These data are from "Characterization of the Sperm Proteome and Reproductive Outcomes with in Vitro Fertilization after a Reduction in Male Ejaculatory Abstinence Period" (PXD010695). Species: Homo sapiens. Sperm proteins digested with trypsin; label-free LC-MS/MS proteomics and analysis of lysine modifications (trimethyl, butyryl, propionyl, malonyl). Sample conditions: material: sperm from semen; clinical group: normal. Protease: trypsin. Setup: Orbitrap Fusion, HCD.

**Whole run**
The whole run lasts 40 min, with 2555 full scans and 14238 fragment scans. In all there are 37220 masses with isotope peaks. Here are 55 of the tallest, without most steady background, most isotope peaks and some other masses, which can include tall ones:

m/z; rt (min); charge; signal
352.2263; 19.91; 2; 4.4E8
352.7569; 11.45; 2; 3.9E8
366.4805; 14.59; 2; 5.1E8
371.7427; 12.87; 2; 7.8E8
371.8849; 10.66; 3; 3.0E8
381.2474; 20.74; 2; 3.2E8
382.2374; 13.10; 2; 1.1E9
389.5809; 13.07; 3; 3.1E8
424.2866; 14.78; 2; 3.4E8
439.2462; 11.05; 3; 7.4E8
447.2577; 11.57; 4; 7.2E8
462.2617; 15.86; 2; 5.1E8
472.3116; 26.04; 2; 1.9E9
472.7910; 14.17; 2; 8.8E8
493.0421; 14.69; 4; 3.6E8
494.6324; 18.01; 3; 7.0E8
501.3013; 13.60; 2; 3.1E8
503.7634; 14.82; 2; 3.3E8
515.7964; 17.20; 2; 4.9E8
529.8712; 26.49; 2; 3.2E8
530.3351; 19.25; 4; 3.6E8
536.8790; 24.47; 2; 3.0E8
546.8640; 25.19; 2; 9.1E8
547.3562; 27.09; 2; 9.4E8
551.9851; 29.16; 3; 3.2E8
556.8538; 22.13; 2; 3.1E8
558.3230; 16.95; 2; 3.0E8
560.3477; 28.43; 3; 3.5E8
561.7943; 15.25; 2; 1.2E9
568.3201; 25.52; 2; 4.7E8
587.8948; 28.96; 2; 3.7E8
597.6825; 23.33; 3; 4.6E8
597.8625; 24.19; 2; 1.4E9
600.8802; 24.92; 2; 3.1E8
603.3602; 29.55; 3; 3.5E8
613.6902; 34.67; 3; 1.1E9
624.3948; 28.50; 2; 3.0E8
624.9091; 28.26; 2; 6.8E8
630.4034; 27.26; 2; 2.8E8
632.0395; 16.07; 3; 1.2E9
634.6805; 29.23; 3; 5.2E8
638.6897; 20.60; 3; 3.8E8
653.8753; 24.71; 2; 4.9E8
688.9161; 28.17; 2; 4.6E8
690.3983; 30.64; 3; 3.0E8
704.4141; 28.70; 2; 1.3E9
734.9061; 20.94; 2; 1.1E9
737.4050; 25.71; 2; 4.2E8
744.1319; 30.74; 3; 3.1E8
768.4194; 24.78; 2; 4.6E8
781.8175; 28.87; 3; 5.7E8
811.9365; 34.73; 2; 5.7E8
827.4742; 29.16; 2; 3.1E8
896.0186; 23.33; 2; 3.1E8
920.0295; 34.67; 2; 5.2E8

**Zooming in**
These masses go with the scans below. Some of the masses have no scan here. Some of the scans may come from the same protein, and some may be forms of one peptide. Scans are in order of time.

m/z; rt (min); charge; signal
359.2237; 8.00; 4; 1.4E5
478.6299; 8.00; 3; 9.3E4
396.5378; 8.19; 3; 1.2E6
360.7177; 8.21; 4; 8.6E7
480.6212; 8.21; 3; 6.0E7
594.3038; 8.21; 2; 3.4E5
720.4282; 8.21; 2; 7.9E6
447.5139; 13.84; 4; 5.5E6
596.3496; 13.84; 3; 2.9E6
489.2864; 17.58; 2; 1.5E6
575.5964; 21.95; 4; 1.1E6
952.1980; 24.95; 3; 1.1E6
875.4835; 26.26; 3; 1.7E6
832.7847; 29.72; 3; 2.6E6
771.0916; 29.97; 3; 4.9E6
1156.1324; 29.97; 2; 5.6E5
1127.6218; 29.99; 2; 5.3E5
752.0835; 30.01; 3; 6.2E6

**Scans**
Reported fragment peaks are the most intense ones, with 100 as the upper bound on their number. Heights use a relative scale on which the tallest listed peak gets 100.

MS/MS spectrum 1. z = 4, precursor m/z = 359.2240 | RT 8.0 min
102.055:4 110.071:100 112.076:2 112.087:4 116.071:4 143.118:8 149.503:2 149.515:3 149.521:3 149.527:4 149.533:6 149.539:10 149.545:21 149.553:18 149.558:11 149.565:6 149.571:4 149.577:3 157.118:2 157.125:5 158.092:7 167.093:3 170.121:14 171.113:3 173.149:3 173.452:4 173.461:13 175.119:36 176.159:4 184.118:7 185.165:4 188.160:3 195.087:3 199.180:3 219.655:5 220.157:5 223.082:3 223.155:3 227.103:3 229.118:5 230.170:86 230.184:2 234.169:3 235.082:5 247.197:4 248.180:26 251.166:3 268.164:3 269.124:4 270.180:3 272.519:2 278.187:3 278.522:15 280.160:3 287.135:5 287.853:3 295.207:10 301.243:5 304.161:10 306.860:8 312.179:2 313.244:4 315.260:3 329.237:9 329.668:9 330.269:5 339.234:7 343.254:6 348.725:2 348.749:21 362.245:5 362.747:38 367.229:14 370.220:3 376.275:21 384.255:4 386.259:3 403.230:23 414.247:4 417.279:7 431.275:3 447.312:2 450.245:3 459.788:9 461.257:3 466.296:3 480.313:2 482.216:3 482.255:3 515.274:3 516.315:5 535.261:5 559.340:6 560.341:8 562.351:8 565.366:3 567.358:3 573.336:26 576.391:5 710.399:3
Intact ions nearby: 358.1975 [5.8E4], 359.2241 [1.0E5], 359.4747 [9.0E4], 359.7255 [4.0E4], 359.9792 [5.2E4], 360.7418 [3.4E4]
What it could be: {"[TMT6plex]-HK[TMT6plex]HGLVER": "99%"}
Assigned peaks: 102.055 = Imm-E, 110.071 = Imm-H, 112.087 = Imm-R-NH3, 158.092 = y1-NH3, 175.119 = y1, 184.118 = b1++, 230.170 = cleaved tag, 270.180 = internal-GLV, 287.135 = y2-NH3, 287.853 = b3+++, 304.161 = y2, 306.860 = b4+++, 339.234 = a1, 362.747 = b2++, 367.229 = b1, 403.230 = y3, 431.275 = b3++, 459.788 = b4++, 516.315 = y4, 573.336 = y5, 710.399 = y6

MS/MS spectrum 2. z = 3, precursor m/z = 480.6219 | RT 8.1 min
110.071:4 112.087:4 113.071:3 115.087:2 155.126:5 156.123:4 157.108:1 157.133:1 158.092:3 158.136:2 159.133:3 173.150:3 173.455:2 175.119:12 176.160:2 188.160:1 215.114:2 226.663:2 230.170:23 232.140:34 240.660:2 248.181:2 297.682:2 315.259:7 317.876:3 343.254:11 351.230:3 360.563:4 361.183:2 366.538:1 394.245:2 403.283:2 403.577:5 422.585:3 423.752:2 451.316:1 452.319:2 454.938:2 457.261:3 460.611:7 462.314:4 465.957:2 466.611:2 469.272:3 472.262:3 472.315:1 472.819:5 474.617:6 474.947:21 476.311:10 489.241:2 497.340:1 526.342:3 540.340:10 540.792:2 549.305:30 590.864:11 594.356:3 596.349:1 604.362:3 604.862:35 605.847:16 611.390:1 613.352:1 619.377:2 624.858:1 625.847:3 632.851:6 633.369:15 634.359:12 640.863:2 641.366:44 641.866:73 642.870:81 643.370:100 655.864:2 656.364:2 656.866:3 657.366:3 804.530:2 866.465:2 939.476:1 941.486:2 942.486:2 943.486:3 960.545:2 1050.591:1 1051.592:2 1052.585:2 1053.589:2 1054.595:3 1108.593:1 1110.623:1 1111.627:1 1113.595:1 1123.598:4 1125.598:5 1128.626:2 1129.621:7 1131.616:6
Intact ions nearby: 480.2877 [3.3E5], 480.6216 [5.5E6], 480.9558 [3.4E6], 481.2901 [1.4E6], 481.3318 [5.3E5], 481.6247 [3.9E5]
What it could be: {"[TMT6plex]-LHNK[TMT6plex]QEGR": "99%"}
Assigned peaks: 110.071 = Imm-H, 112.087 = Imm-R-NH3, 157.108 = y1-H2O, 158.092 = y1-NH3, 175.119 = y1, 215.114 = y2-NH3, 230.170 = cleaved tag, 232.140 = y2, 240.660 = b2++, 297.682 = b3++, 315.259 = a1, 343.254 = b1, 361.183 = y3, 366.538 = y7+++, 423.752 = y5++, 452.319 = a2, 472.262 = y6-NH3++, 474.617 = precursor-H2O+++, 474.947 = precursor-NH3+++, 476.311 = b4++, 489.241 = y4, 540.340 = b5++, 540.792 = y7-NH3++, 549.305 = y7++, 594.356 = b3, 596.349 = b6-NH3++, 604.862 = b6++, 624.858 = b7-NH3++, 633.369 = b7++, 960.545 = y6

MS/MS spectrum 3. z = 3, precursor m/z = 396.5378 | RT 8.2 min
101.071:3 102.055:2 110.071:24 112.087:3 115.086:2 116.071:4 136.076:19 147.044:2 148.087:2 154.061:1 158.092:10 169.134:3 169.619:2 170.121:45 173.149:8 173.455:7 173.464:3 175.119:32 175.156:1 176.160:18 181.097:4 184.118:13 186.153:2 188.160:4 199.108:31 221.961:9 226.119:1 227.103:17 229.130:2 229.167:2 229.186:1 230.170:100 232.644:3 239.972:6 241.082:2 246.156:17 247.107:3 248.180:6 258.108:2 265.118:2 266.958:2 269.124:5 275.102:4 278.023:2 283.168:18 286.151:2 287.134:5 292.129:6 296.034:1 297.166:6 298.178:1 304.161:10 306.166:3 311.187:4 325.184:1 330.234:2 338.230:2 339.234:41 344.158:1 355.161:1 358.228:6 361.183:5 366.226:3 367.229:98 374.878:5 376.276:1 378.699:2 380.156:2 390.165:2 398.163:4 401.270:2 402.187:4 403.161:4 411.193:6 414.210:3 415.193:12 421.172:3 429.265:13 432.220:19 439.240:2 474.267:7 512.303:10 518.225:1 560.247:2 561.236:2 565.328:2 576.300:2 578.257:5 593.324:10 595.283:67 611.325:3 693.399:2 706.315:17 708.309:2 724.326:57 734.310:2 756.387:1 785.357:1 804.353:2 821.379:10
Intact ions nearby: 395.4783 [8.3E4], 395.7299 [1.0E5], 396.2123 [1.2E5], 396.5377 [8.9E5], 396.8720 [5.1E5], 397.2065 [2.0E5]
What it could be: {"[TMT6plex]-HPEYQER": "99%"}
Assigned peaks: 101.071 = Imm-Q, 102.055 = Imm-E, 110.071 = Imm-H, 112.087 = Imm-R-NH3, 136.076 = Imm-Y, 158.092 = y1-NH3, 175.119 = y1, 184.118 = b1++, 199.108 = internal-PE-CO, 227.103 = internal-PE, 230.170 = cleaved tag, 232.644 = b2++, 258.108 = internal-QE, 286.151 = y2-H2O, 287.134 = y2-NH3, 292.129 = internal-YQ, 297.166 = b3++, 304.161 = y2, 339.234 = a1, 367.229 = b1, 378.699 = b4++, 390.165 = internal-PEY, 402.187 = y6-H2O++, 403.161 = internal-EYQ-H2O, 411.193 = y6++, 414.210 = y3-H2O, 415.193 = y3-NH3, 421.172 = internal-EYQ, 432.220 = y3, 518.225 = internal-PEYQ, 565.328 = a3, 578.257 = y4-NH3, 593.324 = b3, 595.283 = y4, 706.315 = y5-H2O, 724.326 = y5, 756.387 = b4, 804.353 = y6-NH3, 821.379 = y6

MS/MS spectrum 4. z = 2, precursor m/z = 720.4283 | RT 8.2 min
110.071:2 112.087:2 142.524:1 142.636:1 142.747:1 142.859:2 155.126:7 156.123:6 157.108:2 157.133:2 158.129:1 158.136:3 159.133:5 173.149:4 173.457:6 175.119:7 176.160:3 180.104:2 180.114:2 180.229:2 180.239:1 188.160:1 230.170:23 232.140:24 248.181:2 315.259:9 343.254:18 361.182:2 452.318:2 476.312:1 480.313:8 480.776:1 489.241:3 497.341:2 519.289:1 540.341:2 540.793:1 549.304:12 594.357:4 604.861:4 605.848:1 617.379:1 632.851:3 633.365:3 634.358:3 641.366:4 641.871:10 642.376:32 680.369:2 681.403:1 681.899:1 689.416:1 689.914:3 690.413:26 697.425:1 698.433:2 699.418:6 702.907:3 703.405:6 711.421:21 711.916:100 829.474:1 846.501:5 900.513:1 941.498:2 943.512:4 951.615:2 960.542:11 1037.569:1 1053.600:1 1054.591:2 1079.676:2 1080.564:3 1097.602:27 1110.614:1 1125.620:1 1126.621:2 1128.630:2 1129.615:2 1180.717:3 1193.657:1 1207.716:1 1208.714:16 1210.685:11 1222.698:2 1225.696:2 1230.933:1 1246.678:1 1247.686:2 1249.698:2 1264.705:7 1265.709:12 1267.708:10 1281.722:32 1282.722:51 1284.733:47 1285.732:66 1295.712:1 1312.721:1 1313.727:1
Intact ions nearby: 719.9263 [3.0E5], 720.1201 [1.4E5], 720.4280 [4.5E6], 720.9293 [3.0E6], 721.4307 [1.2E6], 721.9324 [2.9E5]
The same neutral mass as scan 2, at another charge and at about the same time. The peaks in common include scan 2's b5++, b6++, y1, y2, y3, y4, y6 and y7++.
What it could be: {"[TMT6plex]-LHNK[TMT6plex]QEGR": "99%"}
Assigned peaks: 110.071 = Imm-H, 112.087 = Imm-R-NH3, 157.108 = y1-H2O, 175.119 = y1, 230.170 = cleaved tag, 232.140 = y2, 315.259 = a1, 343.254 = b1, 361.182 = y3, 452.318 = a2, 476.312 = b4++, 480.313 = b2, 480.776 = y6++, 489.241 = y4, 540.341 = b5++, 540.793 = y7-NH3++, 549.304 = y7++, 594.357 = b3, 604.861 = b6++, 711.421 = precursor-H2O++, 711.916 = precursor-NH3++, 829.474 = y5-NH3, 846.501 = y5, 943.512 = y6-NH3, 951.615 = b4, 960.542 = y6, 1079.676 = b5, 1097.602 = y7, 1180.717 = a6, 1208.714 = b6

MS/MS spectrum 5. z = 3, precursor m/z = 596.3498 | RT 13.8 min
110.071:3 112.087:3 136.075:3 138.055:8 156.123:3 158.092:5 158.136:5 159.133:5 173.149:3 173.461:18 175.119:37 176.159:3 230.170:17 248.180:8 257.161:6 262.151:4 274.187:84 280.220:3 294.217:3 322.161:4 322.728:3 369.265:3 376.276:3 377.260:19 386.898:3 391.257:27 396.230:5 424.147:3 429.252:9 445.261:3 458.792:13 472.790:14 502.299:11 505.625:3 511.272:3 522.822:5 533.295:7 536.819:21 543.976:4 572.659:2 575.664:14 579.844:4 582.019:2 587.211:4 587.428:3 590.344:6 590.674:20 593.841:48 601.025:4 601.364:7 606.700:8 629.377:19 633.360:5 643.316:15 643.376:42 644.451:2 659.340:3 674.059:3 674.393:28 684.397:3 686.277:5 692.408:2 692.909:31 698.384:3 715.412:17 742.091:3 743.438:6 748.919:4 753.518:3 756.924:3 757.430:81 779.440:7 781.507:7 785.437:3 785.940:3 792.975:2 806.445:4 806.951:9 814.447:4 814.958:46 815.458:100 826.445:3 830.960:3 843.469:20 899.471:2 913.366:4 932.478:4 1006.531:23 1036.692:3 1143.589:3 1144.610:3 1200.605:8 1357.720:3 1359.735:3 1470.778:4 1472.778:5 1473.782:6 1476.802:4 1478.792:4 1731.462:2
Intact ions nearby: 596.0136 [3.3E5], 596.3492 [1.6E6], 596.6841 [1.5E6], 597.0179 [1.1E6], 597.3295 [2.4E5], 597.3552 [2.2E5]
What it could be: {"[TMT6plex]-K[TMT6plex]GHYQNVVEVR": "99%"}
Assigned peaks: 110.071 = Imm-H, 112.087 = Imm-R-NH3, 136.075 = Imm-Y, 158.092 = y1-NH3, 175.119 = y1, 230.170 = cleaved tag, 257.161 = y2-NH3, 274.187 = y2, 294.217 = b1++, 322.728 = b2++, 391.257 = b3++, 472.790 = b4++, 502.299 = y4, 536.819 = b5++, 587.428 = b1, 590.344 = precursor-H2O+++, 590.674 = precursor-NH3+++, 593.841 = b6++, 601.364 = y5, 643.376 = b7++, 644.451 = b2, 684.397 = b8-NH3++, 692.909 = b8++, 698.384 = y6-NH3, 715.412 = y6, 748.919 = b9-NH3++, 753.518 = a3, 757.430 = b9++, 781.507 = b3, 826.445 = y7-NH3, 843.469 = y7, 1006.531 = y8, 1143.589 = y9, 1200.605 = y10

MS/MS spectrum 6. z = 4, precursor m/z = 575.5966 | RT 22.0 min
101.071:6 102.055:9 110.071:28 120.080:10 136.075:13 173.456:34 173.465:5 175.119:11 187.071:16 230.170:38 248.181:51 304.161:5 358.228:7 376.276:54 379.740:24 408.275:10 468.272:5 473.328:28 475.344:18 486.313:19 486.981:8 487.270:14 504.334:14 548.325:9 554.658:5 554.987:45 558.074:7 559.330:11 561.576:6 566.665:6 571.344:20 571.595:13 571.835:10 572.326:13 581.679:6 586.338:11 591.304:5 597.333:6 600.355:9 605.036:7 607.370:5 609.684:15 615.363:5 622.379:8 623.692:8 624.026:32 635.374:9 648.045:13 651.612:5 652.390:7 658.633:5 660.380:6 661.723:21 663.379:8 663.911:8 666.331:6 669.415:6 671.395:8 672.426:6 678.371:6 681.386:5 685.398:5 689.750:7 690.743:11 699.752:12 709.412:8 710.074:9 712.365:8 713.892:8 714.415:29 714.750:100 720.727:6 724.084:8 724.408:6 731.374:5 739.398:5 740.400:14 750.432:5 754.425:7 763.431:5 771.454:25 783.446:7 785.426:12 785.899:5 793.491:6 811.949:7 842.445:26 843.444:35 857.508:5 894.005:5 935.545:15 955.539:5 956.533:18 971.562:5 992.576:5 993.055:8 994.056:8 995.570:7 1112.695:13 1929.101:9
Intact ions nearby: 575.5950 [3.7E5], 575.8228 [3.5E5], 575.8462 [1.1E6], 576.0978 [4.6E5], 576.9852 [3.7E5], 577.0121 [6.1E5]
What it could be: {"[TMT6plex]-QEVQELLK[TMT6plex]DREPK[TMT6plex]": "99%"}
Assigned peaks: 101.071 = Imm-Q, 102.055 = Imm-E, 230.170 = cleaved tag, 358.228 = b1, 376.276 = y1, 379.740 = y4++, 473.328 = y2, 486.313 = y8+++, 487.270 = b2, 566.665 = b10+++, 571.344 = precursor-NH3++++, 571.595 = precursor-NH3++++ iso1, 586.338 = b3, 605.036 = y11+++, 607.370 = y6-NH3++, 609.684 = b11+++, 648.045 = y12+++, 663.911 = y7-NH3++, 672.426 = y7++, 771.454 = b9++, 793.491 = y9++, 843.444 = b5, 857.508 = y10++, 956.533 = b6, 971.562 = y12++

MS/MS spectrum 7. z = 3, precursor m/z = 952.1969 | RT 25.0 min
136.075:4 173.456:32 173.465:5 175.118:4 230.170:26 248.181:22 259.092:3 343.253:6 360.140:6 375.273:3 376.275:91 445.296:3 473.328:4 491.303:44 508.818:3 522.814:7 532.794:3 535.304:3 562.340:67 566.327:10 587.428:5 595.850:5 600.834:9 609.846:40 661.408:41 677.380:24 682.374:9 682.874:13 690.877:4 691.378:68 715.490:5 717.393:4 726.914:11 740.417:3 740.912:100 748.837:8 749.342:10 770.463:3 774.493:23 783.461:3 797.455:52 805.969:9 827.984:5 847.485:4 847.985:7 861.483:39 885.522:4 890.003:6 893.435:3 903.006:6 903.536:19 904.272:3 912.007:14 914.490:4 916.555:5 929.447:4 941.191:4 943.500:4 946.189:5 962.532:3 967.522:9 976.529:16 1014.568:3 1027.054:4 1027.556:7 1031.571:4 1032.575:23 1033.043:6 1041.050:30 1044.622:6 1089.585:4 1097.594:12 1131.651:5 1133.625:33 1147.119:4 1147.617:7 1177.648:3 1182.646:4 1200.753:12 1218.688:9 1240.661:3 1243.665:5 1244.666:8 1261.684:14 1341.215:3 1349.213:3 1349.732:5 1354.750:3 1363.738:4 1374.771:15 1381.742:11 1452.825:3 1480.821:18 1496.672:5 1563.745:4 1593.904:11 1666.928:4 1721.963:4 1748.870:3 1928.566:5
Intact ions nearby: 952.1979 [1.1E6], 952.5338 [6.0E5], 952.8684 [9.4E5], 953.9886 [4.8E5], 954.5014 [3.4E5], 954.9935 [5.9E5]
What it could be: {"[TMT6plex]-K[TMT6plex]QGGSQSSYVLQTEELVAN[Deamidated]K[TMT6plex]": "99%"}
Assigned peaks: 136.075 = Imm-Y, 230.170 = cleaved tag, 259.092 = internal-EE, 360.140 = internal-TEE, 376.275 = y1, 491.303 = y2, 522.814 = b6++, 562.340 = y3, 566.327 = b7++, 587.428 = b1, 600.834 = b8-H2O++, 609.846 = b8++, 661.408 = y4, 682.374 = b9-H2O++, 682.874 = b9-H2O++ iso1, 691.378 = b9++, 715.490 = b2, 740.912 = b10++, 774.493 = y5, 797.455 = b11++, 861.483 = b12++, 885.522 = y6-H2O, 903.006 = b13-H2O++, 903.536 = y6, 912.007 = b13++, 916.555 = b5, 946.189 = precursor-H2O+++, 967.522 = b14-H2O++, 976.529 = b14++, 1014.568 = y7-H2O, 1032.575 = y7, 1033.043 = y17-H2O++, 1041.050 = b15++, 1044.622 = b6, 1097.594 = b16++, 1131.651 = b7, 1133.625 = y8, 1147.119 = b17++, 1147.617 = b17++ iso1, 1182.646 = b18++, 1218.688 = b8, 1243.665 = y9-H2O, 1244.666 = y9-NH3, 1261.684 = y9, 1363.738 = b9-H2O, 1374.771 = y10, 1381.742 = b9, 1452.825 = a10, 1480.821 = b10, 1593.904 = b11, 1721.963 = b12

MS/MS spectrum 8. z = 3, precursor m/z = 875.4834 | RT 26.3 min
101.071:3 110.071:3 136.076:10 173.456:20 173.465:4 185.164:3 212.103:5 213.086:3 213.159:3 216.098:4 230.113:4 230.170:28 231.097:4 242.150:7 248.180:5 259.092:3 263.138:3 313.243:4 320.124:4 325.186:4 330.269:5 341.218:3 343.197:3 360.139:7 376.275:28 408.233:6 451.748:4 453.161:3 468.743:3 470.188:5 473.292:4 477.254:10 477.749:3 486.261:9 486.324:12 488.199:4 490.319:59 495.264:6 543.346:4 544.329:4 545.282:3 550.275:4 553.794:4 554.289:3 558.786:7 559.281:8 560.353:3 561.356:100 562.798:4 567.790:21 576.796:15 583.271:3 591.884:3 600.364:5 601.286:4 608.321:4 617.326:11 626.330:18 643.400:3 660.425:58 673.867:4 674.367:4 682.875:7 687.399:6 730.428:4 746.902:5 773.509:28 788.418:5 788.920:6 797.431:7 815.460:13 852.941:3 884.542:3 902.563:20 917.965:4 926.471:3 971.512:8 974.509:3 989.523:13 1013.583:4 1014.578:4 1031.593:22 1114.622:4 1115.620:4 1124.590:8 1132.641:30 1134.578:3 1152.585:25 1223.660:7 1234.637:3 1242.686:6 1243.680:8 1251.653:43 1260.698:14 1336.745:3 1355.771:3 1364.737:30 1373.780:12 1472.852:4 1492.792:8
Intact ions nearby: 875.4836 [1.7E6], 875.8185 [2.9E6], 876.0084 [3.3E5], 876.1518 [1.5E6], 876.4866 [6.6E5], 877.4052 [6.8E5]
What it could be: {"K[TMT6plex]QGGSQSSYVLQTEELVANK[TMT6plex]": "98%"}
Assigned peaks: 101.071 = Imm-Q, 136.076 = Imm-Y, 185.164 = internal-VL-CO, 212.103 = internal-QT-H2O, 213.086 = internal-TE-H2O, 213.159 = internal-VL, 216.098 = internal-SQ, 230.113 = internal-QT, 230.170 = cleaved tag, 231.097 = internal-TE, 242.150 = internal-LQ, 259.092 = internal-EE, 263.138 = internal-YV, 325.186 = internal-LQT-H2O, 330.269 = a1, 341.218 = internal-VLQ, 343.197 = internal-LQT, 360.139 = internal-TEE, 376.275 = y1, 408.233 = b6++, 451.748 = b7++, 473.292 = y2-NH3, 486.261 = b8-H2O++, 486.324 = b2, 488.199 = internal-QTEE, 490.319 = y2, 495.264 = b8++, 543.346 = b3, 544.329 = y3-NH3, 561.356 = y3, 567.790 = b9-H2O++, 576.796 = b9++, 600.364 = b4, 617.326 = b10-H2O++, 626.330 = b10++, 643.400 = y4-NH3, 660.425 = y4, 673.867 = b11-H2O++, 674.367 = b11-H2O++ iso1, 682.875 = b11++, 687.399 = b5, 746.902 = b12++, 773.509 = y5, 788.418 = b13-H2O++, 788.920 = b13-NH3++, 797.431 = b13++, 815.460 = b6, 852.941 = b14-H2O++, 884.542 = y6-H2O, 926.471 = b15++, 971.512 = b8-H2O, 989.523 = b8, 1013.583 = y7-H2O, 1014.578 = y7-H2O iso1, 1031.593 = y7, 1114.622 = y8-H2O, 1115.620 = y8-NH3, 1124.590 = a9, 1132.641 = y8, 1134.578 = b9-H2O, 1152.585 = b9, 1223.660 = a10, 1234.637 = b10-NH3, 1242.686 = y9-H2O, 1243.680 = y9-NH3, 1251.653 = b10, 1260.698 = y9, 1336.745 = a11, 1355.771 = y10-H2O, 1364.737 = b11, 1373.780 = y10, 1472.852 = y11, 1492.792 = b12

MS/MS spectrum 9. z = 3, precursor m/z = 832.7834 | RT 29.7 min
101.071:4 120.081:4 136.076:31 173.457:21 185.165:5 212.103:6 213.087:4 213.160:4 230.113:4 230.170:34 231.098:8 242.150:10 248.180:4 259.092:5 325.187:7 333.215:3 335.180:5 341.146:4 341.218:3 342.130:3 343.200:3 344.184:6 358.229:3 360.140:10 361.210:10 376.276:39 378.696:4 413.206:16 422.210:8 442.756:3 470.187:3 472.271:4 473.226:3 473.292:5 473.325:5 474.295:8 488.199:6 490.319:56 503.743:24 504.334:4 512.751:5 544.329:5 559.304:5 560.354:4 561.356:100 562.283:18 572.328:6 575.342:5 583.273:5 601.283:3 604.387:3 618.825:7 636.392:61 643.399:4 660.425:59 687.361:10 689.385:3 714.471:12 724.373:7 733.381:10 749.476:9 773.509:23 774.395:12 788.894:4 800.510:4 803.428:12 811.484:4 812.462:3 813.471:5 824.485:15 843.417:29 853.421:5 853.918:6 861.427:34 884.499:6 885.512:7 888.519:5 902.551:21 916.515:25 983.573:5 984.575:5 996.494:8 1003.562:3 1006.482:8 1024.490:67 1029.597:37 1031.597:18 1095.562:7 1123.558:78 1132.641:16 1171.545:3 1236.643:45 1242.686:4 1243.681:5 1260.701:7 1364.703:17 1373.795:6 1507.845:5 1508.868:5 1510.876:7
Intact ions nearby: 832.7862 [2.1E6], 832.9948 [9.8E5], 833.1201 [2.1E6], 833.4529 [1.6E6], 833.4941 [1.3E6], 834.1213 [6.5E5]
Against scan 8, this peptide measures about 128.10 Da lighter. Shared peaks include that scan's y2, y3, y4, y5, y7, y8, y9 and y10. Moved by the same mass: that scan's b2 to 358.229 (b1 here), b4 to 472.271 (b3 here), b5 to 559.304 (b4 here), b6 to 687.361 (b5 here), b8 to 861.427 (b7 here).
What it could be: {"[TMT6plex]-QGGSQSSYVLQTEELVANK[TMT6plex]": "99%"}
Assigned peaks: 101.071 = Imm-Q, 136.076 = Imm-Y, 185.165 = internal-VL-CO, 212.103 = internal-QT-H2O, 213.087 = internal-TE-H2O, 213.160 = internal-VL, 230.113 = internal-QT, 230.170 = cleaved tag, 231.098 = internal-TE, 242.150 = internal-LQ, 259.092 = internal-EE, 325.187 = internal-LQT-H2O, 341.218 = internal-VLQ, 342.130 = internal-TEE-H2O, 343.200 = internal-LQT, 358.229 = b1, 360.140 = internal-TEE, 376.276 = y1, 472.271 = b3, 473.226 = internal-TEEL, 473.292 = y2-NH3, 488.199 = internal-QTEE, 490.319 = y2, 544.329 = y3-NH3, 559.304 = b4, 561.356 = y3, 643.399 = y4-NH3, 660.425 = y4, 687.361 = b5, 773.509 = y5, 774.395 = b6, 843.417 = b7-H2O, 861.427 = b7, 902.551 = y6, 996.494 = a8, 1006.482 = b8-H2O, 1024.490 = b8, 1031.597 = y7, 1095.562 = a9, 1123.558 = b9, 1132.641 = y8, 1236.643 = b10, 1242.686 = y9-H2O, 1243.681 = y9-NH3, 1260.701 = y9, 1364.703 = b11, 1373.795 = y10
Probably mixed in: [TMT6plex]-MLTNNLIPYK[TMT6plex], 2+, precursor 833.00. Ions: 474.295 = b2, 575.342 = b3, 636.392 = y3, 689.385 = b4, 749.476 = y4, 803.428 = b5, 916.515 = b6, 1029.597 = b7

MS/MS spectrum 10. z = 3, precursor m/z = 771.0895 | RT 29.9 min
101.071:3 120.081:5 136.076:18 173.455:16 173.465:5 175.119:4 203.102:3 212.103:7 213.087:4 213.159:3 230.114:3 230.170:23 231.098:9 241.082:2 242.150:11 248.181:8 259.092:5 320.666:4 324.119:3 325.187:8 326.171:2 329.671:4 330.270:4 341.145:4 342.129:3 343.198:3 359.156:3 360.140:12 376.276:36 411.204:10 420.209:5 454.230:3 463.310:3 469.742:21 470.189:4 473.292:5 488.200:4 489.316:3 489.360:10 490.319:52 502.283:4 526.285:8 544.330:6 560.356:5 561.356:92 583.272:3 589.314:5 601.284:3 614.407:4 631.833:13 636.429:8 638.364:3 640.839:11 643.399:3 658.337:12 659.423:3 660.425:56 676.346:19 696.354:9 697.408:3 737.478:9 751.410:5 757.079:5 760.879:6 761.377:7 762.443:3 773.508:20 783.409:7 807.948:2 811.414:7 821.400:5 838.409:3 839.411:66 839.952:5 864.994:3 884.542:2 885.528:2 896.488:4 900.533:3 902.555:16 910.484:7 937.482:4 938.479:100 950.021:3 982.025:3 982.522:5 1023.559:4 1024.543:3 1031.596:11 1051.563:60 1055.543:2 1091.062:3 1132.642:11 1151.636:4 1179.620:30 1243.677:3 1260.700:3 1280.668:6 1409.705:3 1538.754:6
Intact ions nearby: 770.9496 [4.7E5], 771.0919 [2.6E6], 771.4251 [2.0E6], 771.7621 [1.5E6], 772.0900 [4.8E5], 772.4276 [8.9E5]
Against scan 9, the neutral mass is about 185.08 Da lighter. Recurring here: scan 9's y2, y3, y4, y5, y6, y7, y8 and y9. Moved by the same mass: scan 9's b5 to 502.283 (b3 here), b6 to 589.314 (b4 here), b7 to 676.346 (b5 here), b8 to 839.411 (b6 here), b9 to 938.479 (b7 here).
What it could be: {"[TMT6plex]-GSQSSYVLQTEELVANK[TMT6plex]": "99%"}
Assigned peaks: 101.071 = Imm-Q, 136.076 = Imm-Y, 203.102 = internal-TE-CO, 212.103 = internal-QT-H2O, 213.087 = internal-TE-H2O, 213.159 = internal-VL, 230.114 = internal-QT, 230.170 = cleaved tag, 231.098 = internal-TE, 241.082 = internal-EE-H2O, 242.150 = internal-LQ, 259.092 = internal-EE, 325.187 = internal-LQT-H2O, 341.145 = internal-QTE-H2O, 342.129 = internal-TEE-H2O, 343.198 = internal-LQT, 359.156 = internal-QTE, 360.140 = internal-TEE, 376.276 = y1, 473.292 = y2-NH3, 488.200 = internal-QTEE, 490.319 = y2, 502.283 = b3, 544.330 = y3-NH3, 561.356 = y3, 589.314 = b4, 643.399 = y4-NH3, 658.337 = b5-H2O, 660.425 = y4, 676.346 = b5, 773.508 = y5, 811.414 = a6, 821.400 = b6-H2O, 839.411 = b6, 884.542 = y6-H2O, 885.528 = y6-NH3, 896.488 = y14-H2O++, 902.555 = y6, 910.484 = a7, 938.479 = b7, 1031.596 = y7, 1051.563 = b8, 1132.642 = y8, 1179.620 = b9, 1243.677 = y9-NH3, 1260.700 = y9, 1280.668 = b10, 1409.705 = b11, 1538.754 = b12

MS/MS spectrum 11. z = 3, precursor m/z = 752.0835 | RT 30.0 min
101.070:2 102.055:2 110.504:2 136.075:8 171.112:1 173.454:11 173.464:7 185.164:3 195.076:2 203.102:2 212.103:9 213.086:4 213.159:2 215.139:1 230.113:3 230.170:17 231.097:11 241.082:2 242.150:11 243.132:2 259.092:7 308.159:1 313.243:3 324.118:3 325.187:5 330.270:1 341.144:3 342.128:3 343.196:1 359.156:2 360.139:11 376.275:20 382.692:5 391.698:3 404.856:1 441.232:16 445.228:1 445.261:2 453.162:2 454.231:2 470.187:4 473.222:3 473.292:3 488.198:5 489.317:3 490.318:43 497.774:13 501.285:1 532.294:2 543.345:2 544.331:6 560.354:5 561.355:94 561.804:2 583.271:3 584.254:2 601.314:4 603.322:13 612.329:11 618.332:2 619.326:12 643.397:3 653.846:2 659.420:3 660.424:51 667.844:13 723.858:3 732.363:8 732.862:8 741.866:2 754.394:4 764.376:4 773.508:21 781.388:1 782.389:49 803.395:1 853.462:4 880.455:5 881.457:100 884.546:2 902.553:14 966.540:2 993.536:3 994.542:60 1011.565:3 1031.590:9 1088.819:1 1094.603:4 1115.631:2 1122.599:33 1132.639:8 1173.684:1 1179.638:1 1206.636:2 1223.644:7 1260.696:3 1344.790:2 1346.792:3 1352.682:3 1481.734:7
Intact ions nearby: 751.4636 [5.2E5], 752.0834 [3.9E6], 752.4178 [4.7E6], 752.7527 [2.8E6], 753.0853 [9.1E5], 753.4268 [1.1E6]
Compared with scan 10, the neutral mass is about 57.02 Da lighter. Shared peaks include that scan's y2, y3, y4, y5, y6, y7, y8 and y9. Shifted by that mass: scan 10's b3 to 445.261 (b2 here), b4 to 532.294 (b3 here), b5 to 619.326 (b4 here), b6 to 782.389 (b5 here), b7 to 881.457 (b6 here).
What it could be: {"[TMT6plex]-SQSSYVLQTEELVANK[TMT6plex]": "99%"}
Assigned peaks: 101.070 = Imm-Q, 102.055 = Imm-E, 136.075 = Imm-Y, 171.112 = internal-VA, 185.164 = internal-VL-CO, 203.102 = internal-TE-CO, 212.103 = internal-QT-H2O, 213.086 = internal-TE-H2O, 213.159 = internal-VL, 215.139 = internal-EL-CO, 230.113 = internal-QT, 230.170 = cleaved tag, 231.097 = internal-TE, 241.082 = internal-EE-H2O, 242.150 = internal-LQ, 243.132 = internal-EL, 259.092 = internal-EE, 325.187 = internal-LQT-H2O, 341.144 = internal-QTE-H2O, 342.128 = internal-TEE-H2O, 343.196 = internal-LQT, 359.156 = internal-QTE, 360.139 = internal-TEE, 376.275 = y1, 445.261 = b2, 473.222 = internal-TEEL, 473.292 = y2-NH3, 488.198 = internal-QTEE, 490.318 = y2, 532.294 = b3, 543.345 = y3-H2O, 544.331 = y3-NH3, 561.355 = y3, 601.314 = b4-H2O, 619.326 = b4, 643.397 = y4-NH3, 660.424 = y4, 754.394 = a5, 764.376 = b5-H2O, 773.508 = y5, 782.389 = b5, 853.462 = y13-NH3++, 881.457 = b6, 884.546 = y6-H2O, 902.553 = y6, 966.540 = a7, 994.542 = b7, 1031.590 = y7, 1094.603 = a8, 1122.599 = b8, 1132.639 = y8, 1223.644 = b9, 1260.696 = y9, 1352.682 = b10, 1481.734 = b11

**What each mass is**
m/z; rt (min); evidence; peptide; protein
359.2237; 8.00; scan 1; [TMT6plex]-HK[TMT6plex]HGLVER; EEFSEC
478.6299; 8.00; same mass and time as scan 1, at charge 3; [TMT6plex]-HK[TMT6plex]HGLVER; EEFSEC
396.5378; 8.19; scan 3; [TMT6plex]-HPEYQER; CYP4F2 (or a close relative)
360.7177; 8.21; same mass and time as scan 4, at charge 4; [TMT6plex]-LHNK[TMT6plex]QEGR; SEMG1
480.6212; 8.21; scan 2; [TMT6plex]-LHNK[TMT6plex]QEGR; SEMG1
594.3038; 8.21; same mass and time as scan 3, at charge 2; [TMT6plex]-HPEYQER; CYP4F2 (or a close relative)
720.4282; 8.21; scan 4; [TMT6plex]-LHNK[TMT6plex]QEGR; SEMG1
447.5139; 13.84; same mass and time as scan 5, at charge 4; [TMT6plex]-K[TMT6plex]GHYQNVVEVR; SEMG1
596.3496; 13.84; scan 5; [TMT6plex]-K[TMT6plex]GHYQNVVEVR; SEMG1
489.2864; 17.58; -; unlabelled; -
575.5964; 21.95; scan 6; [TMT6plex]-QEVQELLK[TMT6plex]DREPK[TMT6plex]; CYP4F2 (or a close relative)
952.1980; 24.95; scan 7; [TMT6plex]-K[TMT6plex]QGGSQSSYVLQTEELVAN[Deamidated]K[TMT6plex]; SEMG1
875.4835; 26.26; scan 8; K[TMT6plex]QGGSQSSYVLQTEELVANK[TMT6plex]; SEMG1
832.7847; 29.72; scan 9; [TMT6plex]-QGGSQSSYVLQTEELVANK[TMT6plex]; SEMG1
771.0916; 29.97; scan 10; [TMT6plex]-GSQSSYVLQTEELVANK[TMT6plex]; SEMG1
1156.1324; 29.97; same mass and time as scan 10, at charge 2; [TMT6plex]-GSQSSYVLQTEELVANK[TMT6plex]; SEMG1
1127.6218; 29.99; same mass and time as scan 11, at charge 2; [TMT6plex]-SQSSYVLQTEELVANK[TMT6plex]; SEMG1
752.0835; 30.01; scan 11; [TMT6plex]-SQSSYVLQTEELVANK[TMT6plex]; SEMG1

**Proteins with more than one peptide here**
- Scans 2, 4, 5, 7, 8, 9, 10 and 11: 6 peptides of Semenogelin-1 (SEMG1, P04279). These scans cover residues 107-114, 186-205 and 217-227 of its 462 residues.
- Scans 3 and 6: 2 peptides of Cytochrome P450 4F2 (CYP4F2, P78329). These scans cover residues 347-353 and 356-368 of its 520 residues. Each could also come from a close relative.